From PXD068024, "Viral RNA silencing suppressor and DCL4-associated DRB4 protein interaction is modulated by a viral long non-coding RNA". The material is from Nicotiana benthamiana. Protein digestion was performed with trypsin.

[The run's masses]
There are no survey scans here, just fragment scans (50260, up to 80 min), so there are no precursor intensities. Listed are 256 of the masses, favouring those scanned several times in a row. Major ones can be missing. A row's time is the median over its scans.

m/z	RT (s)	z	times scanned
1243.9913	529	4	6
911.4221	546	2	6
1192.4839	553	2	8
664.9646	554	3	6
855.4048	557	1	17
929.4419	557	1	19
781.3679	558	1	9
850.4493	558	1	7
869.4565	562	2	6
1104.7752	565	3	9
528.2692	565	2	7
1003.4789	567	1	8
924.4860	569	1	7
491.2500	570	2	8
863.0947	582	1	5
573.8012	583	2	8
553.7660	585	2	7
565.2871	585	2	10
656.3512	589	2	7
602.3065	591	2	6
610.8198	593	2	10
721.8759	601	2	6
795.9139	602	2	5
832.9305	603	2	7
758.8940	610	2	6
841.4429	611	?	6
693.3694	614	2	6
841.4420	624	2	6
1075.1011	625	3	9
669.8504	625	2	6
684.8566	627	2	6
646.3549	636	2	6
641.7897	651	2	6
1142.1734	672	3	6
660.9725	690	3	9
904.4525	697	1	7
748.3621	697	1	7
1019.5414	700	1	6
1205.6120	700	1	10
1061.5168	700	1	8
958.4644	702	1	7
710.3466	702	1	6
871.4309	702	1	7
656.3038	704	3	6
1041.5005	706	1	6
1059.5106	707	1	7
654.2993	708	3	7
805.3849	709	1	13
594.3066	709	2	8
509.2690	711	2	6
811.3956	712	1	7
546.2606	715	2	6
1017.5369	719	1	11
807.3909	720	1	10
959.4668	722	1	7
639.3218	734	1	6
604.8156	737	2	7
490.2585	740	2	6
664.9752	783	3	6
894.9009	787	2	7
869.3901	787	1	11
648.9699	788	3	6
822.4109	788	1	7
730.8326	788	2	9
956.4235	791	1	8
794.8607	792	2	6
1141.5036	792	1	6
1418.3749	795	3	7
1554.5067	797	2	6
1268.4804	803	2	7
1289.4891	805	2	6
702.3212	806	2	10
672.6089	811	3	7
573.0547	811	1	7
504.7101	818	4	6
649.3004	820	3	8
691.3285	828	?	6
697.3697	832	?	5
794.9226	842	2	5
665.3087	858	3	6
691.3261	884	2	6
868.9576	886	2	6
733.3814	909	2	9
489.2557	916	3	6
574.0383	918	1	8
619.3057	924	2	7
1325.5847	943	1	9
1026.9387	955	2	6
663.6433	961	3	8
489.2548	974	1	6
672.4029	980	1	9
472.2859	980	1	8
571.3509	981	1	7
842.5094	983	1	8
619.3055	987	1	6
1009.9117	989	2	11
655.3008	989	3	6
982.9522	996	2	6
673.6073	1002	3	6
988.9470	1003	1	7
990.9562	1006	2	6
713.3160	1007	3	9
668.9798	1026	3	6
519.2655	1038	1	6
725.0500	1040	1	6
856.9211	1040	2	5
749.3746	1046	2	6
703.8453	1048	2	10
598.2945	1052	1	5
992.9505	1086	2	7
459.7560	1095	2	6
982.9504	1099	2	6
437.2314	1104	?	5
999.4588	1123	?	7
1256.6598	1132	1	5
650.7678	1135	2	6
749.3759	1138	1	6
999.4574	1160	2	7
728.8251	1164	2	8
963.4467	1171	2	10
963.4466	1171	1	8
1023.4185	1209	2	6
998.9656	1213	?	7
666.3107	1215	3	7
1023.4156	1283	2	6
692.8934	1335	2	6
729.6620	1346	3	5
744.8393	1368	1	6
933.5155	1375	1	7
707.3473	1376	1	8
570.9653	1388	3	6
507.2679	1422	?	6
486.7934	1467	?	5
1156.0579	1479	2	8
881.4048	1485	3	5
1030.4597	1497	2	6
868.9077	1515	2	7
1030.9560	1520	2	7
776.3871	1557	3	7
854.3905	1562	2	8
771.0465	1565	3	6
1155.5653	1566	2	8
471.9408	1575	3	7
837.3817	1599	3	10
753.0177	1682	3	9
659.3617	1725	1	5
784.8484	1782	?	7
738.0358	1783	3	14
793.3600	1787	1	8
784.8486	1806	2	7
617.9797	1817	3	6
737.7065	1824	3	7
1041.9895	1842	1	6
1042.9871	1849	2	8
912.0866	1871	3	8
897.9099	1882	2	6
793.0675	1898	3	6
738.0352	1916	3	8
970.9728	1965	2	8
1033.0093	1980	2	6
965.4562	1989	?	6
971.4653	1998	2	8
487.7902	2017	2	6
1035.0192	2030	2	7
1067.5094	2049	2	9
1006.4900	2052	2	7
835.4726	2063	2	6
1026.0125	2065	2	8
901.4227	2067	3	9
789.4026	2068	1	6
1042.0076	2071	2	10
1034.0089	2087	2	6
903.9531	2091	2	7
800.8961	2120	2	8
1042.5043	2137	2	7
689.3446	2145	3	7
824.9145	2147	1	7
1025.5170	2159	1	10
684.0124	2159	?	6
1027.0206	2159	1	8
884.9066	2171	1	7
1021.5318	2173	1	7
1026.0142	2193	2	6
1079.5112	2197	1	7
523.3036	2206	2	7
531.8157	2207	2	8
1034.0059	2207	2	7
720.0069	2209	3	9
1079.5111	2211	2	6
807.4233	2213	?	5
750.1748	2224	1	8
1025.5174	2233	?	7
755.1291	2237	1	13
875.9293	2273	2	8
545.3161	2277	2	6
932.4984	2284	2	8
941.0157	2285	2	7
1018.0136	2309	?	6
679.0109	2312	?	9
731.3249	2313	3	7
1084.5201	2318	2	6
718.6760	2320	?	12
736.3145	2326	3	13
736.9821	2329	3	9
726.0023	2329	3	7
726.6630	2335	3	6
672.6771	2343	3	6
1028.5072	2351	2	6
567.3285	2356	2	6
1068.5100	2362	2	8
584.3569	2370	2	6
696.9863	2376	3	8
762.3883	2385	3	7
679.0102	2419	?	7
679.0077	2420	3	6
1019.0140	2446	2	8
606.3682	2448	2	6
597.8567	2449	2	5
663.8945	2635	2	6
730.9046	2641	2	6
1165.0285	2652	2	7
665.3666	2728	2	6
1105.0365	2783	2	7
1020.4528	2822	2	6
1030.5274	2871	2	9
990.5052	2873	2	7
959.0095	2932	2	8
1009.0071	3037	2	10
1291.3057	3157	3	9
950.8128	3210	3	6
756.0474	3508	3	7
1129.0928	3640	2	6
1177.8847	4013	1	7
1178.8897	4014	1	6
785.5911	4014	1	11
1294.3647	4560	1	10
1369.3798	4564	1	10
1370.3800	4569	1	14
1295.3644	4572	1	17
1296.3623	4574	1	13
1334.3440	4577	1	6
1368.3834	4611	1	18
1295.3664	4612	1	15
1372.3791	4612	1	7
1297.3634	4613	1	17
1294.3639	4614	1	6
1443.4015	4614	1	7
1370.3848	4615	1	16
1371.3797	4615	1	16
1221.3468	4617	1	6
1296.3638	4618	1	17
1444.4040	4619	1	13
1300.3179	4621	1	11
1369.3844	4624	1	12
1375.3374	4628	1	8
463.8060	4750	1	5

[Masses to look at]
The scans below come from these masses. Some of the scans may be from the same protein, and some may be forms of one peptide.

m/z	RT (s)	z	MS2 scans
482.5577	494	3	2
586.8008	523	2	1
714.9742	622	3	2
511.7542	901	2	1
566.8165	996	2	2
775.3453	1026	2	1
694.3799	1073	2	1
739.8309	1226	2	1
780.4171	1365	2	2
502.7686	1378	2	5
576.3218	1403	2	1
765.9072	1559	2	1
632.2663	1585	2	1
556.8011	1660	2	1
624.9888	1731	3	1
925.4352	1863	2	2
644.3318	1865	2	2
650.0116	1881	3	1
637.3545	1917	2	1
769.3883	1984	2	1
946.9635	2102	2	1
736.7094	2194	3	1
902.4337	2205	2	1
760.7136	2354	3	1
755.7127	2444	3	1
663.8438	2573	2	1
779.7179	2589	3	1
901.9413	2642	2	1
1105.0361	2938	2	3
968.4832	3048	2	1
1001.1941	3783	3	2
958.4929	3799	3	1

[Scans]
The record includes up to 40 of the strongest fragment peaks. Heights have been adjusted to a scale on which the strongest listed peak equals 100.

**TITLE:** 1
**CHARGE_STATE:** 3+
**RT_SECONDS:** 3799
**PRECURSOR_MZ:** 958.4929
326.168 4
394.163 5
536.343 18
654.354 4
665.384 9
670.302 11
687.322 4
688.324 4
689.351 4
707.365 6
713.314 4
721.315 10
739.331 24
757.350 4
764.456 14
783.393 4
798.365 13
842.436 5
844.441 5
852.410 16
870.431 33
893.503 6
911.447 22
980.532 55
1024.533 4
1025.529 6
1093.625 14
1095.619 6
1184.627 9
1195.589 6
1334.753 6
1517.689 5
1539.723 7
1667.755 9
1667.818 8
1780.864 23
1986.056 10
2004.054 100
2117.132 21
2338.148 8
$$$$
Ion assignments: 394.163 b3+ | 536.343 y4+ | 665.384 y5+ | 670.302 internal PDLSQE | 739.331 b6-H2O+ | 757.350 b6+ | 764.456 y6+ | 842.436 a7+ | 852.410 b7-H2O+ | 870.431 b7+ | 893.503 y7+ | 980.532 y8+ | 1093.625 y9+ | 1195.589 b10+ | 1334.753 y11+ | 1539.723 b13+ | 1667.755 b14+ | 1780.864 b15+ | 1986.056 y17-H2O+ | 2004.054 y17+ | 2117.132 y18+ | 2338.148 b20+
Best candidate: YETLSYLPDLSQEQLLSEVEYLLK
Conf.: 99%
Source protein: Ribulose bisphosphate carboxylase small subunit, chloroplastic 1 (RBCS1, P69250, Nicotiana sylvestris)

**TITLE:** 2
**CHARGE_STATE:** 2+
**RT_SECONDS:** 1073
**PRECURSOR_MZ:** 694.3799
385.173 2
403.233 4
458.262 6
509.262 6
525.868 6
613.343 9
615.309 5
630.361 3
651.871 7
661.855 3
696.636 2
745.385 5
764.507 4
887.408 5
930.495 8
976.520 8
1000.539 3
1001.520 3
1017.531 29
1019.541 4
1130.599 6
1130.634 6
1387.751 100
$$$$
Ion assignments: 403.233 y3+ | 458.262 b5+ | 509.262 y9++ | 613.343 y11-H2O++ | 630.361 y5+ | 745.385 y6+ | 930.495 y8+ | 1017.531 y9+ | 1130.599 y10+ | 1387.751 prec+
Best candidate: SGLISGKDNIIDR
Conf.: 99%
Source protein: Phospholipase D (LOC104213071, A0A1U7V739, Nicotiana sylvestris)

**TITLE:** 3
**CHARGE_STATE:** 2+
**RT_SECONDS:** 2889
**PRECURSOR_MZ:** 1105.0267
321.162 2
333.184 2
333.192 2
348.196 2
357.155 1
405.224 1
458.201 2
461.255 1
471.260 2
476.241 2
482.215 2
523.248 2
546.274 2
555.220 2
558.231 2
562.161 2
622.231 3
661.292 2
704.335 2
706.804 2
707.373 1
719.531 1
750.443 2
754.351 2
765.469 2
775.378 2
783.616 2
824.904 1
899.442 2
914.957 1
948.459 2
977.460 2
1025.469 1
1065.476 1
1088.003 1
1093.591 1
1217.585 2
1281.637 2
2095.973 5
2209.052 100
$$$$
Ion assignments: 476.241 y4+ | 546.274 b5+ | 704.335 y6+ | 775.378 y7+ | 2095.973 y19+ | 2209.052 prec+
Best candidate: LPMFGC[Carbamidomethyl]TDATQVLAEVEEAK
Conf.: 90%
Source protein: Ribulose bisphosphate carboxylase small subunit, chloroplastic 1 (RBCS1, P69250, Nicotiana sylvestris) (or a close relative)

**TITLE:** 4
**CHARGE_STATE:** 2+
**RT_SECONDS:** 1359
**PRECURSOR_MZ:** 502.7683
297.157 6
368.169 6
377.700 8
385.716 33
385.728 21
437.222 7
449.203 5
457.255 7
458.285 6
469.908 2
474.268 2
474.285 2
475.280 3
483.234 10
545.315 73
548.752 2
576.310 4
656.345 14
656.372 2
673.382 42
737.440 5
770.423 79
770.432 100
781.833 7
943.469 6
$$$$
Ion assignments: 297.157 internal PQA | 385.716 y6++ | 457.255 y3-NH3+ | 474.285 y3+ | 483.234 internal PQAW | 545.315 y4+ | 656.345 y5-NH3+ | 673.382 y5+ | 770.432 y6+
Best candidate: AYPQAWIR
Conf.: 99%
Source protein: Ribulose bisphosphate carboxylase small subunit, chloroplastic 1 (RBCS1, P69250, Nicotiana sylvestris) (or a close relative)

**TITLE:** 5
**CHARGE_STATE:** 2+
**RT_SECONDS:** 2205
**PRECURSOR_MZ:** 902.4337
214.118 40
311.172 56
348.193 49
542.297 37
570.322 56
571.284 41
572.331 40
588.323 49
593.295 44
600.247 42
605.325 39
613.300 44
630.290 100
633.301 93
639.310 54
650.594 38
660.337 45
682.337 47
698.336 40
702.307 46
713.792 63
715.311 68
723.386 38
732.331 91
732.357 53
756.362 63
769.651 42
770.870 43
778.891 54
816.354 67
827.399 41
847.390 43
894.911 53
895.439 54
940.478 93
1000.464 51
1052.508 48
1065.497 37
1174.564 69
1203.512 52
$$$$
Ion assignments: 593.295 y5+ | 630.290 b5+ | 756.362 y6+ | 827.399 y7+ | 940.478 y8+ | 1174.564 y10+
Best candidate: Q[Deamidated]VQC[Carbamidomethyl]ISFIAYKPEGY
Conf.: 30%
Other candidates: QVQ[Deamidated]C[Carbamidomethyl]ISFIAYKPEGY, 30%; QVQC[Carbamidomethyl]ISFIAYKPEGY via the M+1 peak, 10%
Source protein: Ribulose bisphosphate carboxylase small subunit, chloroplastic 1 (RBCS1, P69250, Nicotiana sylvestris) (or a close relative), if the peptide is right

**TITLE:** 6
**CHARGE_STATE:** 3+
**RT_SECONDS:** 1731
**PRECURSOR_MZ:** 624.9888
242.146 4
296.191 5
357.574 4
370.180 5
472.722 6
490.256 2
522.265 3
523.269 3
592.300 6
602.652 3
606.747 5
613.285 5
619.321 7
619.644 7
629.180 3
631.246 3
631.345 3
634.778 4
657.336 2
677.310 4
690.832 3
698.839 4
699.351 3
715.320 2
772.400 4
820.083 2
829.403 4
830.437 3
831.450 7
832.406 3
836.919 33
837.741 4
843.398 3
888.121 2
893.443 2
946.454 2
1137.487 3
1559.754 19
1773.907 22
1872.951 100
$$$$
Ion assignments: 296.191 b3-H2O+ | 472.722 b8++ | 522.265 b9++ | 619.321 prec-NH3+++ | 698.839 y12++ | 830.437 y7+ | 836.919 y14++ | 1559.754 y13+ | 1773.907 y15+ | 1872.951 prec+
Best candidate: VTLYQDSHVPDNFIPK
Conf.: 90%
Source protein: a variant or close relative of Phospholipase D (LOC104213071, A0A1U7V739, Nicotiana sylvestris)

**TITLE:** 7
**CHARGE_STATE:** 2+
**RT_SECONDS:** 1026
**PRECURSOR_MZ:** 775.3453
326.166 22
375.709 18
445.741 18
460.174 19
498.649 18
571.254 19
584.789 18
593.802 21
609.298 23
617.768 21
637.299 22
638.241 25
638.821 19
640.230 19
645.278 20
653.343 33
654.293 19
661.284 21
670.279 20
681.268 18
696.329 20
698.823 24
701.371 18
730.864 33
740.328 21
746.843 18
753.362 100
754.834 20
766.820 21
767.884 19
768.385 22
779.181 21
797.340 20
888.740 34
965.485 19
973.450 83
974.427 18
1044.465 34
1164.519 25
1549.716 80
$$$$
Ion assignments: 571.254 y11-H2O++ | 609.298 y5+ | 645.278 y12-NH3++ | 696.329 y6+ | 753.362 y7+ | 766.820 prec-NH3++ | 797.340 b8+ | 1044.465 y10+
Best candidate: VGSFDAGYGSSIM[Oxidation]SR
Conf.: 90%
Source protein: 1,4-dihydroxy-2-naphthoyl-CoA synthase (LOC104210817, A0A1U7UZC5, Nicotiana sylvestris)

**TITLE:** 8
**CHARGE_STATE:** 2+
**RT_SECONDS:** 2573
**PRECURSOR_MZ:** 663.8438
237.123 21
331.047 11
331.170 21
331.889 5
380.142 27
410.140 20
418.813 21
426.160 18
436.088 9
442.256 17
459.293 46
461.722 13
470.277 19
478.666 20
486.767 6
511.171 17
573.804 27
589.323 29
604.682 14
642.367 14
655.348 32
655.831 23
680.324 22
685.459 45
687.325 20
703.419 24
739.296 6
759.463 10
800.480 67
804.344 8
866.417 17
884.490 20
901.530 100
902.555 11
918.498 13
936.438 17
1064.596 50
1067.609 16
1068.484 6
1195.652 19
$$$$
Ion assignments: 380.142 internal YTD | 426.160 b3+ | 459.293 y4+ | 589.323 y10-H2O++ | 685.459 y6+ | 800.480 y7+ | 901.530 y8+ | 1064.596 y9+ | 1195.652 y10+
Best candidate: MMYTDIIQALK
Conf.: 99%
Source protein: Phospholipase D (LOC104213071, A0A1U7V739, Nicotiana sylvestris)

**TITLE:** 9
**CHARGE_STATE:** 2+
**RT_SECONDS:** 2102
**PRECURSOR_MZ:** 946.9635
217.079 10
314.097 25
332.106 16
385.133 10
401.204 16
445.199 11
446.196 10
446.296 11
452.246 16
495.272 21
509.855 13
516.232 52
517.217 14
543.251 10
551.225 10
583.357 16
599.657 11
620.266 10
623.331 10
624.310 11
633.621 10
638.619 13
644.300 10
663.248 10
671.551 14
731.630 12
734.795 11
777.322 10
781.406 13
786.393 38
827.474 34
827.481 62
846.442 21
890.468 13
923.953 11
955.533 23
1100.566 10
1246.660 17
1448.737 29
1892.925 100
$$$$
Ion assignments: 314.097 b3-H2O+ | 332.106 b3+ | 401.204 internal SEIA | 445.199 b4+ | 446.296 y4+ | 495.272 internal PFHL | 516.232 b5+ | 583.357 y5+ | 781.406 y14++ | 827.474 y7+ | 955.533 y8+ | 1246.660 y11+ | 1448.737 y13+ | 1892.925 prec+
Best candidate: DSEIAMGAYQPFHLSVK
Conf.: 99%
Source protein: Phospholipase D (LOC104213071, A0A1U7V739, Nicotiana sylvestris)

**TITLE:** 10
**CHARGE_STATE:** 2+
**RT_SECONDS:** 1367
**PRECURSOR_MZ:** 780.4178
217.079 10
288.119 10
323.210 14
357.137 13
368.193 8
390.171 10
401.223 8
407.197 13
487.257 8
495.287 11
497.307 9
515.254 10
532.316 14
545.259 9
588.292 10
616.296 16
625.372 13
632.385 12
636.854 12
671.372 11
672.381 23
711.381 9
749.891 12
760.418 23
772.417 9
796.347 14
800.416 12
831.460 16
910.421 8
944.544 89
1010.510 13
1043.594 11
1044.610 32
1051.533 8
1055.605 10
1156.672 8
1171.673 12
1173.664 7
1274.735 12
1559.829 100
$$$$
Ion assignments: 217.079 b2+ | 288.119 b3+ | 532.316 y5+ | 616.296 b6+ | 636.854 y12++ | 672.381 y13++ | 760.418 y7+ | 772.417 a8+ | 800.416 b8+ | 831.460 y8+ | 944.544 y9+ | 1010.510 b10-H2O+ | 1043.594 y10+ | 1171.673 y11+ | 1559.829 prec+
Best candidate: TDATQVLAEVGEAKK
Conf.: 99%
Source protein: a variant or close relative of Ribulose bisphosphate carboxylase small subunit, chloroplastic 1 (RBCS1, P69250, Nicotiana sylvestris)

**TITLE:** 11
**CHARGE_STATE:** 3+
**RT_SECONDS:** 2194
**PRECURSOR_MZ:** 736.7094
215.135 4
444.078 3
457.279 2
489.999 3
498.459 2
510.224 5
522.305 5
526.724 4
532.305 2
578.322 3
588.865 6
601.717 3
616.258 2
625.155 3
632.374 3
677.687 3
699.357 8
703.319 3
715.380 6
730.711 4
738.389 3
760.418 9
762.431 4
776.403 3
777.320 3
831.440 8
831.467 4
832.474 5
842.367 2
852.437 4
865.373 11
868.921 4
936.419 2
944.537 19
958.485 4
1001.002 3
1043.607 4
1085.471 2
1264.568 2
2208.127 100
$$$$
Compared with scan 10, this peptide measures about 648.29 Da heavier. The peaks in common include that scan's y5+, y7+, y8+, y9+ and y10+. Moved by the same mass: scan 10's b2+ to 865.373 (b8+ here), b6+ to 1264.568 (b12+ here).
Ion assignments: 457.279 y4-H2O+ | 522.305 y10++ | 532.305 y5+ | 730.711 prec-H2O+++ | 760.418 y7+ | 831.467 y8+ | 865.373 b8+ | 944.537 y9+ | 1043.607 y10+ | 1264.568 b12+
Best candidate: LPMFGCTDATQVLAEVGEAKK
Conf.: 90%
Source protein: a variant or close relative of Ribulose bisphosphate carboxylase small subunit, chloroplastic 1 (RBCS1, P69250, Nicotiana sylvestris)

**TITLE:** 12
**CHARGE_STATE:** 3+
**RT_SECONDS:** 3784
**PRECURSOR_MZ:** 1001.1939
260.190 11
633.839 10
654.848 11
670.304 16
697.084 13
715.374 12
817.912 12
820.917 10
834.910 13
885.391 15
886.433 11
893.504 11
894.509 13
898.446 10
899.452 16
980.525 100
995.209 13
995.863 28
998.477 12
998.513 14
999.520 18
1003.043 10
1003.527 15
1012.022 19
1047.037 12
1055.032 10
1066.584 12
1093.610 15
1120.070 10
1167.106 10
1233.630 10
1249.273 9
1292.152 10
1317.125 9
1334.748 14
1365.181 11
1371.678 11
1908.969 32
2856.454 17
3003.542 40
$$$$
Against scan 1, this peptide measures about 128.10 Da heavier. Recurring here: that scan's y7+, y8+, y9+ and y11+. Moved by the same mass: scan 1's b7+ to 998.513 (b8+ here), b15+ to 1908.969 (b16+ here).
Ion assignments: 670.304 internal PDLSQE | 893.504 y7+ | 898.446 b15++ | 980.525 y8+ | 995.209 prec-H2O+++ | 998.513 b8+ | 1055.032 b18++ | 1093.610 y9+ | 1233.630 b21++ | 1334.748 y11+ | 1371.678 b23++ | 1908.969 b16+ | 2856.454 y24-NH3+
Best candidate: KYETLSYLPDLSQEQLLSEVEYLLK
Conf.: 90%
Source protein: Ribulose bisphosphate carboxylase small subunit, chloroplastic 1 (RBCS1, P69250, Nicotiana sylvestris)

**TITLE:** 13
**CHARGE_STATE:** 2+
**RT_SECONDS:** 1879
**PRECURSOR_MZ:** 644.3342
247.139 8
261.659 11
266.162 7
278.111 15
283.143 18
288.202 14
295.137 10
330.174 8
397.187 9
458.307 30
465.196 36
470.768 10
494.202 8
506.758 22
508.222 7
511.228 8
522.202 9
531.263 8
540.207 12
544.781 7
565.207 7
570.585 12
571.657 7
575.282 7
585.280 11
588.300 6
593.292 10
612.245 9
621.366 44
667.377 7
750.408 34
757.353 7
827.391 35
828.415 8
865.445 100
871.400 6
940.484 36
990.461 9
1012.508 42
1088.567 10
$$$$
Ion assignments: 465.196 y4+ | 575.282 y5-H2O+ | 593.292 y5+ | 827.391 y7+ | 940.484 y8+ | 1088.567 b10-H2O+
Best candidate: ISFIAYKPEGY
Conf.: 85%
Source protein: Ribulose bisphosphate carboxylase small subunit, chloroplastic 1 (RBCS1, P69250, Nicotiana sylvestris) (or a close relative)

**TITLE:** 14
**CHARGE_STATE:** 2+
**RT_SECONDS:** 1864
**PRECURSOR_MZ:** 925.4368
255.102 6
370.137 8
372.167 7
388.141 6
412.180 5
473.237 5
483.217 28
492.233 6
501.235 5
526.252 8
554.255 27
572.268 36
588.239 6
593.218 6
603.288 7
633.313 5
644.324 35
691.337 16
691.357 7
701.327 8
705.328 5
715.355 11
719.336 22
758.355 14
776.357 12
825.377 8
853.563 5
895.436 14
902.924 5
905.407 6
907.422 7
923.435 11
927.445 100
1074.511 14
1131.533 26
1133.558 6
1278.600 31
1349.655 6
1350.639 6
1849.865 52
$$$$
Ion assignments: 412.180 b5-H2O+ | 473.237 a6+ | 483.217 b6-H2O+ | 501.235 b6+ | 554.255 b7-H2O+ | 572.268 b7+ | 644.324 y6+ | 691.337 a8+ | 701.327 b8-H2O+ | 719.336 b8+ | 758.355 b9-H2O+ | 776.357 b9+ | 825.377 y17++ | 895.436 a10+ | 923.435 b10+ | 927.445 y9+ | 1074.511 y10+ | 1131.533 y11+ | 1278.600 y12+ | 1849.865 prec+
Best candidate: SIDGGAAFGFPN[Deamidated]APEEAAK
Conf.: 90%
Source protein: a variant or close relative of Phospholipase D (LOC104213071, A0A1U7V739, Nicotiana sylvestris)

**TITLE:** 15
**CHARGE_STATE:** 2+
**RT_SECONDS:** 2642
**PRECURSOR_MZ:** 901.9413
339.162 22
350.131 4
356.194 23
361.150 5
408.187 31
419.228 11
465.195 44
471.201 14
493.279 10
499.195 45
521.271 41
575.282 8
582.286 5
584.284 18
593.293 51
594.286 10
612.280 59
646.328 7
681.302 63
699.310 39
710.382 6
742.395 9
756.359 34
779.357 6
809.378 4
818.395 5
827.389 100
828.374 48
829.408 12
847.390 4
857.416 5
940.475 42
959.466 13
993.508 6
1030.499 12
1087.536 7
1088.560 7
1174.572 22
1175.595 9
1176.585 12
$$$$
Compared with scan 13, the neutral mass is about 515.21 Da heavier. Recurring here: that scan's y4+, y5+, y7+ and y8+.
Ion assignments: 339.162 b3-NH3+ | 350.131 y3-H2O+ | 356.194 b3+ | 361.150 internal C[Carbamidomethyl]IS | 419.228 internal SFIA | 465.195 y4+ | 499.195 b4-NH3+ | 575.282 y5-H2O+ | 593.293 y5+ | 612.280 b5-NH3+ | 699.310 b6-NH3+ | 756.359 y6+ | 809.378 y7-H2O+ | 827.389 y7+ | 829.408 y14-NH3++ | 940.475 y8+ | 959.466 b8-NH3+ | 1030.499 b9-NH3+ | 1087.536 y9+ | 1174.572 y10+
Best candidate: QVQC[Carbamidomethyl]ISFIAYKPEGY
Conf.: 99%
Source protein: Ribulose bisphosphate carboxylase small subunit, chloroplastic 1 (RBCS1, P69250, Nicotiana sylvestris) (or a close relative)

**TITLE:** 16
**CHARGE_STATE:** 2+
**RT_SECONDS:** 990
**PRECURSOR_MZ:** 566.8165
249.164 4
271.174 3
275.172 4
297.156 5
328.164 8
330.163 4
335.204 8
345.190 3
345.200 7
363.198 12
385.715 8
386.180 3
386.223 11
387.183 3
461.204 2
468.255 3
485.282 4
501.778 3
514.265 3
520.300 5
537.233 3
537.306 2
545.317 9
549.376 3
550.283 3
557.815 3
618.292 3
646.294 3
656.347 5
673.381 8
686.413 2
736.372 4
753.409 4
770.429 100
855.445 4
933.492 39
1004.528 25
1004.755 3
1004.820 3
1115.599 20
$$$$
Relative to scan 4, the neutral mass is about 128.10 Da heavier. Recurring here: scan 4's y4+, y5+, y6+ and y6++.
Ion assignments: 271.174 y2-NH3+ | 297.156 internal PQA | 335.204 a3+ | 345.190 b3-H2O+ | 363.198 b3+ | 385.715 y6++ | 386.180 internal QAW | 545.317 y4+ | 557.815 prec-H2O++ | 656.347 y5-NH3+ | 673.381 y5+ | 753.409 y6-NH3+ | 770.429 y6+ | 933.492 y7+ | 1004.528 y8+
Best candidate: KAYPQAWIR
Conf.: 99%
Source protein: Ribulose bisphosphate carboxylase small subunit, chloroplastic 1 (RBCS1, P69250, Nicotiana sylvestris) (or a close relative)

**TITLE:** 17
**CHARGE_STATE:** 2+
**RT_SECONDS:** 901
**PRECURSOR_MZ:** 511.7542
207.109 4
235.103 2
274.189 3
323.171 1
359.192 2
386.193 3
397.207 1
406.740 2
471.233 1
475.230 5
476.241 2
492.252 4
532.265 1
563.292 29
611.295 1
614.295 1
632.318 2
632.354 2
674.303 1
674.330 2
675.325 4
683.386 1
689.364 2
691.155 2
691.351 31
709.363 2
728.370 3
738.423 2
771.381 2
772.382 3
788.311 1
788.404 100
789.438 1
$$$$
Ion assignments: 207.109 a2+ | 274.189 y2+ | 386.193 y6-NH3++ | 475.230 y3-NH3+ | 476.241 y7++ | 492.252 y3+ | 563.292 y4+ | 614.295 internal PQAW[Dioxidation]V | 674.330 y5-NH3+ | 691.351 y5+ | 771.381 y6-NH3+ | 788.404 y6+
Best candidate: AYPQAW[Dioxidation]VR
Conf.: 85%
Source protein: a variant or close relative of Ribulose bisphosphate carboxylase small subunit, chloroplastic 1 (RBCS1, P69250, Nicotiana sylvestris)

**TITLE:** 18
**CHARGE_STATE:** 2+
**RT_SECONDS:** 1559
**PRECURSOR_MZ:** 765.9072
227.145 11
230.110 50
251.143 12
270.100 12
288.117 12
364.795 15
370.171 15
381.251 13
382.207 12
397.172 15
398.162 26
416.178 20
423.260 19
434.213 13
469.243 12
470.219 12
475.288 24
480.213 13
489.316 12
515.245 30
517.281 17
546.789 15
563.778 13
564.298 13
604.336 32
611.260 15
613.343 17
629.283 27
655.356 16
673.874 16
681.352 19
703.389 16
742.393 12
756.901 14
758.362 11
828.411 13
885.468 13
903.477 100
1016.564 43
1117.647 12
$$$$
Ion assignments: 288.117 b3+ | 398.162 b4-H2O+ | 416.178 b4+ | 475.288 y4+ | 515.245 b5+ | 604.336 y5+ | 613.343 y11-H2O++ | 681.352 b7-H2O+ | 703.389 y6+ | 756.901 prec-H2O++ | 828.411 b8+ | 885.468 y8-H2O+ | 903.477 y8+ | 1016.564 y9+
Best candidate: DATQVLAEVEEAKK
Conf.: 99%
Source protein: Ribulose bisphosphate carboxylase small subunit, chloroplastic 1 (RBCS1, P69250, Nicotiana sylvestris) (or a close relative)

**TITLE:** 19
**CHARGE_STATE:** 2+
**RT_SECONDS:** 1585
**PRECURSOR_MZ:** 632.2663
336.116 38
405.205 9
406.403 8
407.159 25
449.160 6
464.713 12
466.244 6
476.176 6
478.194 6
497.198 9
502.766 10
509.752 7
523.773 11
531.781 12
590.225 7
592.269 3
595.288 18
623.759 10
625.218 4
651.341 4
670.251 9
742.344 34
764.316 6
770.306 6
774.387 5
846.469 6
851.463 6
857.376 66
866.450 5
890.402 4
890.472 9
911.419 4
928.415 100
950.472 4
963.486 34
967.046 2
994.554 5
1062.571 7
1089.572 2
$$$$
Ion assignments: 336.116 b3+ | 407.159 b4+ | 464.713 y8++ | 466.244 y4+ | 595.288 y5+ | 623.759 prec-NH3++ | 742.344 y6+ | 857.376 y7+ | 928.415 y8+
Best candidate: DGYADFESFGR
Conf.: 99%
Source protein: 1,4-dihydroxy-2-naphthoyl-CoA synthase (LOC104210817, A0A1U7UZC5, Nicotiana sylvestris)

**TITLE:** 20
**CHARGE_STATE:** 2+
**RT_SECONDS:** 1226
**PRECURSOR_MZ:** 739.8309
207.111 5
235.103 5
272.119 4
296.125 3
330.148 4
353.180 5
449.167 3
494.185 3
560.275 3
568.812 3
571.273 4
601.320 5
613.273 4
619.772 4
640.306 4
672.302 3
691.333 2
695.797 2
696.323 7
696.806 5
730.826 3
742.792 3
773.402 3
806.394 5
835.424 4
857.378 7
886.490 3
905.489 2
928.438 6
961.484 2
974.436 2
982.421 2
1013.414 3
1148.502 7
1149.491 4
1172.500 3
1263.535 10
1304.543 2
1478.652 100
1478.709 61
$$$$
Ion assignments: 696.323 y12++ | 730.826 prec-H2O++ | 857.378 y7+ | 1013.414 b9+ | 1148.502 y10+ | 1263.535 y11+ | 1304.543 b12+ | 1478.652 prec+
Best candidate: SKDGYADFESFGR
Conf.: 90%
Source protein: 1,4-dihydroxy-2-naphthoyl-CoA synthase (LOC104210817, A0A1U7UZC5, Nicotiana sylvestris)

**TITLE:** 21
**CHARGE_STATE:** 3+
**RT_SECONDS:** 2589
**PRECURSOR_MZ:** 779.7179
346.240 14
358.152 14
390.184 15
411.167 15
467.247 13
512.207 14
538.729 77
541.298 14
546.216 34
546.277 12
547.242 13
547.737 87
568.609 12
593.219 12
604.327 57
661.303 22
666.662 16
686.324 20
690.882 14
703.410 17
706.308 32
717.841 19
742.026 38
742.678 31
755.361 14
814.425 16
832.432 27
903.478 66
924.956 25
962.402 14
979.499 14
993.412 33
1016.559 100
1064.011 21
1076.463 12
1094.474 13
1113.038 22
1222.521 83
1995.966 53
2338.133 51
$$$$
Against scan 3, the neutral mass is about 128.09 Da heavier. Shared peaks include scan 3's b5+. Shifted by that mass: that scan's y4+ to 604.327 (y5+ here), y6+ to 832.432 (y7+ here), y7+ to 903.478 (y8+ here).
Ion assignments: 346.240 y3+ | 546.277 b5+ | 593.219 internal PMFGC[Carbamidomethyl] | 604.327 y5+ | 703.410 y6+ | 706.308 b6+ | 742.026 y20+++ | 814.425 y7-H2O+ | 832.432 y7+ | 903.478 y8+ | 924.956 y17++ | 993.412 b9+ | 1016.559 y9+ | 1064.011 y19++ | 1076.463 b10-H2O+ | 1094.474 b10+ | 1222.521 b11+ | 1995.966 y18+
Best candidate: LPMFGC[Carbamidomethyl]TDATQVLAEVEEAKK
Conf.: 95%
Other candidates: PLMFGC[Carbamidomethyl]TDATQVLAEVEEAKK, 5%
Source protein: Ribulose bisphosphate carboxylase small subunit, chloroplastic 1 (RBCS1, P69250, Nicotiana sylvestris) (or a close relative)

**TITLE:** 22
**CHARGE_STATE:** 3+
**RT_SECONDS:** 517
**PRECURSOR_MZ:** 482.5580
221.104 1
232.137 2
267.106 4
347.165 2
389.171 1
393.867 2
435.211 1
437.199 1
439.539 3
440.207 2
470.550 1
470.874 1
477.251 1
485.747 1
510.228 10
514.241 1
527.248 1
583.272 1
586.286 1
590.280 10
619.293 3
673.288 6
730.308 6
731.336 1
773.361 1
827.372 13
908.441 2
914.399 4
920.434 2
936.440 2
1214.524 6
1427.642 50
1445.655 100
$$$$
Ion assignments: 232.137 y2+ | 267.106 b2+ | 347.165 y3+ | 439.539 y11+++ | 510.228 y4+ | 514.241 b4-H2O+ | 590.280 y10++ | 619.293 b5+ | 673.288 y5+ | 730.308 y6+ | 773.361 b7+ | 827.372 y7+ | 914.399 y8+ | 936.440 b8+ | 1214.524 b10+ | 1445.655 prec+
Best candidate: EHHKSPGYYDGR
Conf.: 99%
Source protein: a variant or close relative of Ribulose bisphosphate carboxylase small subunit, chloroplastic 1 (RBCS1, P69250, Nicotiana sylvestris)

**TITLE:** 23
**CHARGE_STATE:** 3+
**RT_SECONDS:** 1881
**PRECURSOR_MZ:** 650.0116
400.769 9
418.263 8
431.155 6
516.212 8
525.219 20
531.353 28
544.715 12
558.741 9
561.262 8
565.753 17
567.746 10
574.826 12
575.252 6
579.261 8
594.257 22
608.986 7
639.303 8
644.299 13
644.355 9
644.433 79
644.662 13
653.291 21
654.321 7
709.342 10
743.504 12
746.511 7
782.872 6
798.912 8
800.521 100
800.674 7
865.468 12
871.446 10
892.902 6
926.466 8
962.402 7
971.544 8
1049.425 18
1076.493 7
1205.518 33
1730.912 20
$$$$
Ion assignments: 400.769 y8++ | 418.263 y4+ | 431.155 b4-NH3+ | 516.212 b10-H2O++ | 525.219 b10++ | 531.353 y5+ | 565.753 b11-H2O++ | 594.257 b12-H2O++ | 644.433 y6+ | 709.342 b14++ | 743.504 y7+ | 800.521 y8+ | 865.468 y17++ | 962.402 b9+ | 1049.425 b10+ | 1205.518 b12+
Best candidate: AFNDARDDGSVGVIILTGK
Conf.: 90%
Source protein: 1,4-dihydroxy-2-naphthoyl-CoA synthase (LOC104210817, A0A1U7UZC5, Nicotiana sylvestris)

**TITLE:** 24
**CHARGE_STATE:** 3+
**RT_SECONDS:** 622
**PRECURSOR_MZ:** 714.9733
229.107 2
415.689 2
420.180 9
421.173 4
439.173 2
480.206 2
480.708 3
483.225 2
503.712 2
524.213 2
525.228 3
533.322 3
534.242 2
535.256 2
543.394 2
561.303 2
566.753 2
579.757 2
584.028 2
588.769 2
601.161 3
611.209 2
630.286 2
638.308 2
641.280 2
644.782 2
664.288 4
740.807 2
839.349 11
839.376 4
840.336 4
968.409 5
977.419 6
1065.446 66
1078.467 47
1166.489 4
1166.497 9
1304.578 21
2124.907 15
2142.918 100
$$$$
Ion assignments: 415.689 b8-H2O++ | 420.180 y7++ | 480.206 b9-H2O++ | 480.708 b9-NH3++ | 524.213 y9-H2O++ | 535.256 b5+ | 579.757 b11-NH3++ | 641.280 internal PSETPE | 664.288 b6+ | 839.349 y7+ | 968.409 y8+ | 977.419 b9+ | 1065.446 y9+ | 1078.467 b10+ | 1166.497 y10+ | 1304.578 b12+ | 2142.918 prec+
Best candidate: KGGEYEPSETPEPDSDYSR
Conf.: 90%
Source protein: Phospholipase D (LOC104213071, A0A1U7V739, Nicotiana sylvestris)

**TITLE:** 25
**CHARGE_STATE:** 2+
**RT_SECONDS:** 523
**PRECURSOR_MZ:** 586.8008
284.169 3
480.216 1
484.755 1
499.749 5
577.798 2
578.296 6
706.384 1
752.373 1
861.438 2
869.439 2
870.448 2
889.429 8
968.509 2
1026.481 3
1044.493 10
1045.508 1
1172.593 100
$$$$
Ion assignments: 284.169 y2+ | 484.755 y7++ | 577.798 prec-H2O++ | 578.296 prec-NH3++ | 706.384 y5+ | 752.373 b6+ | 861.438 a7+ | 869.439 y6+ | 889.429 b7+ | 968.509 y7+ | 1026.481 b8+ | 1172.593 prec+
Best candidate: GFVYREHHK
Conf.: 99%
Source protein: a variant or close relative of Ribulose bisphosphate carboxylase small subunit, chloroplastic 1 (RBCS1, P69250, Nicotiana sylvestris)

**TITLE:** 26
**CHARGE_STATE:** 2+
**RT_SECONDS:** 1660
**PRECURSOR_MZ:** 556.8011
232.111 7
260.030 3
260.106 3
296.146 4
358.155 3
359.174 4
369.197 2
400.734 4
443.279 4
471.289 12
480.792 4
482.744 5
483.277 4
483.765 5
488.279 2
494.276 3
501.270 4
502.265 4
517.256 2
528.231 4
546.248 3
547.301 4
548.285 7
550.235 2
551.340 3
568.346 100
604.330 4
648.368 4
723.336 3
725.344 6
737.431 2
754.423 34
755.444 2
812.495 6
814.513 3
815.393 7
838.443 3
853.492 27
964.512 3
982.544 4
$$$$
Ion assignments: 232.111 a2+ | 260.106 b2+ | 359.174 b3+ | 471.289 y4+ | 494.276 internal WPPI | 528.231 b4-NH3+ | 548.285 prec-NH3++ | 568.346 y5+ | 754.423 y6+ | 853.492 y7+
Best candidate: MQVWPPINK
Conf.: 98%
Source protein: Ribulose bisphosphate carboxylase small subunit, chloroplastic 1 (RBCS1, P69250, Nicotiana sylvestris) (or a close relative)

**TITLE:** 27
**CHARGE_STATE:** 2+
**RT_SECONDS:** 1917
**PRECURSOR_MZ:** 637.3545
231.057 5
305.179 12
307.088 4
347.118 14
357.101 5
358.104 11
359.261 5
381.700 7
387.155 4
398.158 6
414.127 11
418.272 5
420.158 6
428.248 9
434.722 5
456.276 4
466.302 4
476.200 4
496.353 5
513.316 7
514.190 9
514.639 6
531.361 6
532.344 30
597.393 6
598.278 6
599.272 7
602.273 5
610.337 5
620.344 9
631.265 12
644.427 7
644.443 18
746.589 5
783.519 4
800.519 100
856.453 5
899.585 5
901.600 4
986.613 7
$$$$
Ion assignments: 231.057 b2+ | 305.179 y3+ | 357.101 b4-H2O+ | 513.316 y11-H2O++ | 644.427 y6+ | 800.519 y8+ | 899.585 y9+ | 986.613 y10+
Best candidate: DDGSVGVIILTGK
Conf.: 99%
Source protein: 1,4-dihydroxy-2-naphthoyl-CoA synthase (LOC104210817, A0A1U7UZC5, Nicotiana sylvestris)

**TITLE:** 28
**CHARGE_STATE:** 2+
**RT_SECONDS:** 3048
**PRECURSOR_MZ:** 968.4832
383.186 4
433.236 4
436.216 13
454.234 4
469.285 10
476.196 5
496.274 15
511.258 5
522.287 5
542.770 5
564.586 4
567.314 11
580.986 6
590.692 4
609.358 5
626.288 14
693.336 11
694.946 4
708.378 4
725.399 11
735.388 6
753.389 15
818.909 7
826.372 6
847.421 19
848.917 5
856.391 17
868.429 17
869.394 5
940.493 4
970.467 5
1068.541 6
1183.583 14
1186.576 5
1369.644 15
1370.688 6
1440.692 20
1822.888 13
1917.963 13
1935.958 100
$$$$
Ion assignments: 496.274 b5+ | 567.314 b6+ | 693.336 y5+ | 725.399 a7+ | 735.388 b7-H2O+ | 753.389 b7+ | 818.909 y13++ | 847.421 y14++ | 856.391 y6+ | 868.429 b8+ | 1068.541 y8+ | 1183.583 y9+ | 1369.644 y10+ | 1440.692 y11+ | 1822.888 y15+ | 1935.958 prec+
Best candidate: LEGPVAWDVLYNFEQR
Conf.: 99%
Source protein: Phospholipase D (LOC104213071, A0A1U7V739, Nicotiana sylvestris)

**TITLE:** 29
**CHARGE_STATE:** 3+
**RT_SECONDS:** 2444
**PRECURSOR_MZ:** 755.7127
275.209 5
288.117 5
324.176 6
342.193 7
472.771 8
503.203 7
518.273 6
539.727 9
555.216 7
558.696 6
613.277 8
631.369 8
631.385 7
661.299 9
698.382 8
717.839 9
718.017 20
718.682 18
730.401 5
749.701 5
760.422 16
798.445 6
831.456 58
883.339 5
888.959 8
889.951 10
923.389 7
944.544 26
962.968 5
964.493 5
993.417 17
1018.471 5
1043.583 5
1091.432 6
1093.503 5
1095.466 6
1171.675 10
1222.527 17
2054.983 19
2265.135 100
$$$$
Compared with scan 11, this peptide measures about 57.01 Da heavier. Shared peaks include scan 11's y7+, y8+ and y9+.
Ion assignments: 275.209 y2+ | 324.176 b3-H2O+ | 472.771 y9++ | 631.385 y6+ | 718.017 y20+++ | 749.701 prec-H2O+++ | 760.422 y7+ | 831.456 y8+ | 888.959 y17++ | 944.544 y9+ | 993.417 b9+ | 1171.675 y11+ | 1222.527 b11+ | 2054.983 y19+ | 2265.135 prec+
Best candidate: LPMFGC[Carbamidomethyl]TDATQVLAEVGEAKK
Conf.: 99%
Source protein: a variant or close relative of Ribulose bisphosphate carboxylase small subunit, chloroplastic 1 (RBCS1, P69250, Nicotiana sylvestris)

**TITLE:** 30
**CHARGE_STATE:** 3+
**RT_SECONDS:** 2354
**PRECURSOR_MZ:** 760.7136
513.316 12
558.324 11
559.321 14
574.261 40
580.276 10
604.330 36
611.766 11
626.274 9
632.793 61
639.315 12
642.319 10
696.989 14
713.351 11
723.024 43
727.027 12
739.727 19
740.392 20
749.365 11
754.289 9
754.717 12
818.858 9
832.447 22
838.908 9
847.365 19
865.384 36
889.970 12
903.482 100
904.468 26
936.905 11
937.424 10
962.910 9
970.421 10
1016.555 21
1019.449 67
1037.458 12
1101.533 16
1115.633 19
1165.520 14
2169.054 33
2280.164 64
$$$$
Compared with scan 21, this peptide measures about 57.01 Da lighter. Shared peaks include scan 21's y5+, y7+, y8+ and y9+. Moved by the same mass, divided by the ion's charge: that scan's b10+ to 1037.458, b11+ to 1165.520, y20+++ to 723.024.
Ion assignments: 558.324 y10++ | 604.330 y5+ | 723.024 y20+++ | 754.717 prec-H2O+++ | 832.447 y7+ | 847.365 b8-H2O+ | 903.482 y8+ | 1016.555 y9+ | 1019.449 b10-H2O+ | 1037.458 b10+ | 1115.633 y10+ | 1165.520 b11+
Best candidate: LPMFGCTDATQVLAEVEEAKK
Conf.: 90%
Source protein: Ribulose bisphosphate carboxylase small subunit, chloroplastic 1 (RBCS1, P69250, Nicotiana sylvestris) (or a close relative)

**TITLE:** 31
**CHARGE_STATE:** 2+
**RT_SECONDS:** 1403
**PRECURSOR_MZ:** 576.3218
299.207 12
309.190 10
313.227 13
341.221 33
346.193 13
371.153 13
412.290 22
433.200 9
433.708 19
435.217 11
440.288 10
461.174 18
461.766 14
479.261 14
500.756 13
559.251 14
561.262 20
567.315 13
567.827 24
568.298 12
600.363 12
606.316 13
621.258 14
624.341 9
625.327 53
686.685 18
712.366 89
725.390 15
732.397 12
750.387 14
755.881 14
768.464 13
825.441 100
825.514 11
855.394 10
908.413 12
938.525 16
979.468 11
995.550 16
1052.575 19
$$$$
Ion assignments: 309.190 b4-H2O+ | 412.290 a5+ | 440.288 b5+ | 567.315 prec-H2O++ | 625.327 y5+ | 712.366 y6+ | 825.441 y7+ | 938.525 y8+ | 995.550 y9+ | 1052.575 y10+
Best candidate: VGGILSTSVYR
Conf.: 99%
Source protein: Biotin--protein ligase 2 isoform X1 (LOC104238135, A0A1U7XW43, Nicotiana sylvestris)

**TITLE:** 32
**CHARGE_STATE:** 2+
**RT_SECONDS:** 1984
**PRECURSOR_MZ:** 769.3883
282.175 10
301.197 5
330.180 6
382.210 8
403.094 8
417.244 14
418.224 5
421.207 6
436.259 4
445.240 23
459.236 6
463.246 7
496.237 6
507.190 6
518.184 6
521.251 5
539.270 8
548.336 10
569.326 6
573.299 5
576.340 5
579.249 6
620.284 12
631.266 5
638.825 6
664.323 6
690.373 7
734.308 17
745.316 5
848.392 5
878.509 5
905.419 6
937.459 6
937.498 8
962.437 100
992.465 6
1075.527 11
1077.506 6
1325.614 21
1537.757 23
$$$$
Ion assignments: 421.207 internal SYIG | 445.240 b4-H2O+ | 463.246 b4+ | 507.190 y4+ | 576.340 b5+ | 620.284 y5+ | 690.373 b7+ | 848.392 y7+ | 905.419 y8+ | 962.437 y9+ | 1075.527 y10+ | 1325.614 y12+
Best candidate: IVSYIGGIDLC[Carbamidomethyl]DGR
Conf.: 99%
Source protein: Phospholipase D (LOC104213071, A0A1U7V739, Nicotiana sylvestris)

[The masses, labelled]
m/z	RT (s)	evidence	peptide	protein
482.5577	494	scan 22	EHHKSPGYYDGR	a variant or close relative of RBCS1
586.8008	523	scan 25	GFVYREHHK	a variant or close relative of RBCS1
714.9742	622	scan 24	KGGEYEPSETPEPDSDYSR	Phospholipase D (A0A1U7V739)
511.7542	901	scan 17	AYPQAW[Dioxidation]VR	a variant or close relative of RBCS1
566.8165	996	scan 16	KAYPQAWIR	RBCS1 (or a close relative)
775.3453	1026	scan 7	VGSFDAGYGSSIM[Oxidation]SR	1,4-dihydroxy-2-naphthoyl-CoA synthase (A0A1U7UZC5)
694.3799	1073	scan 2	SGLISGKDNIIDR	Phospholipase D (A0A1U7V739)
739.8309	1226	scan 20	SKDGYADFESFGR	1,4-dihydroxy-2-naphthoyl-CoA synthase (A0A1U7UZC5)
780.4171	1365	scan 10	TDATQVLAEVGEAKK	a variant or close relative of RBCS1
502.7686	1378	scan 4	AYPQAWIR	RBCS1 (or a close relative)
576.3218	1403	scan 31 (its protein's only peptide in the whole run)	VGGILSTSVYR	Biotin--protein ligase 2 isoform X1 (A0A1U7XW43) (rests on one peptide)
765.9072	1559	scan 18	DATQVLAEVEEAKK	RBCS1 (or a close relative)
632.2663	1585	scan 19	DGYADFESFGR	1,4-dihydroxy-2-naphthoyl-CoA synthase (A0A1U7UZC5)
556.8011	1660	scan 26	MQVWPPINK	RBCS1 (or a close relative)
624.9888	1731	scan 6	VTLYQDSHVPDNFIPK	a variant or close relative of Phospholipase D (A0A1U7V739)
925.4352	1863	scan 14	SIDGGAAFGFPN[Deamidated]APEEAAK	a variant or close relative of Phospholipase D (A0A1U7V739)
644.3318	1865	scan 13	ISFIAYKPEGY	RBCS1 (or a close relative)
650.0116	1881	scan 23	AFNDARDDGSVGVIILTGK	1,4-dihydroxy-2-naphthoyl-CoA synthase (A0A1U7UZC5)
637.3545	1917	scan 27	DDGSVGVIILTGK	1,4-dihydroxy-2-naphthoyl-CoA synthase (A0A1U7UZC5)
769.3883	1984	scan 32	IVSYIGGIDLC[Carbamidomethyl]DGR	Phospholipase D (A0A1U7V739)
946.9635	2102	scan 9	DSEIAMGAYQPFHLSVK	Phospholipase D (A0A1U7V739)
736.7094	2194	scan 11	LPMFGCTDATQVLAEVGEAKK	a variant or close relative of RBCS1
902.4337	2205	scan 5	Q[Deamidated]VQC[Carbamidomethyl]ISFIAYKPEGY (only a guess)	RBCS1 (or a close relative), if the peptide is right
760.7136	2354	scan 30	LPMFGCTDATQVLAEVEEAKK	RBCS1 (or a close relative)
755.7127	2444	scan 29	LPMFGC[Carbamidomethyl]TDATQVLAEVGEAKK	a variant or close relative of RBCS1
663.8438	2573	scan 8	MMYTDIIQALK	Phospholipase D (A0A1U7V739)
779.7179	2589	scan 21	LPMFGC[Carbamidomethyl]TDATQVLAEVEEAKK	RBCS1 (or a close relative)
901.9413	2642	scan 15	QVQC[Carbamidomethyl]ISFIAYKPEGY	RBCS1 (or a close relative)
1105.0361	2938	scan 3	LPMFGC[Carbamidomethyl]TDATQVLAEVEEAK	RBCS1 (or a close relative)
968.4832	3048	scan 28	LEGPVAWDVLYNFEQR	Phospholipase D (A0A1U7V739)
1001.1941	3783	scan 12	KYETLSYLPDLSQEQLLSEVEYLLK	RBCS1
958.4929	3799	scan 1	YETLSYLPDLSQEQLLSEVEYLLK	RBCS1

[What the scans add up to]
- Scans 1, 3, 4, 10, 11, 12, 13, 15, 16, 17, 18, 21, 22, 25, 26, 29 and 30: 15 peptides of Ribulose bisphosphate carboxylase small subunit, chloroplastic 1 (RBCS1, P69250, Nicotiana sylvestris) or of its close relatives. Scan 5 may belong here too.
- Scans 2, 6, 8, 9, 14, 24, 28 and 32: 8 peptides of Phospholipase D (LOC104213071, A0A1U7V739, Nicotiana sylvestris) or of its close relatives.
- Scans 7, 19, 20, 23 and 27: 5 peptides of 1,4-dihydroxy-2-naphthoyl-CoA synthase (LOC104210817, A0A1U7UZC5, Nicotiana sylvestris). These scans cover residues 109-127, 142-154 and 208-222 of its 334 residues.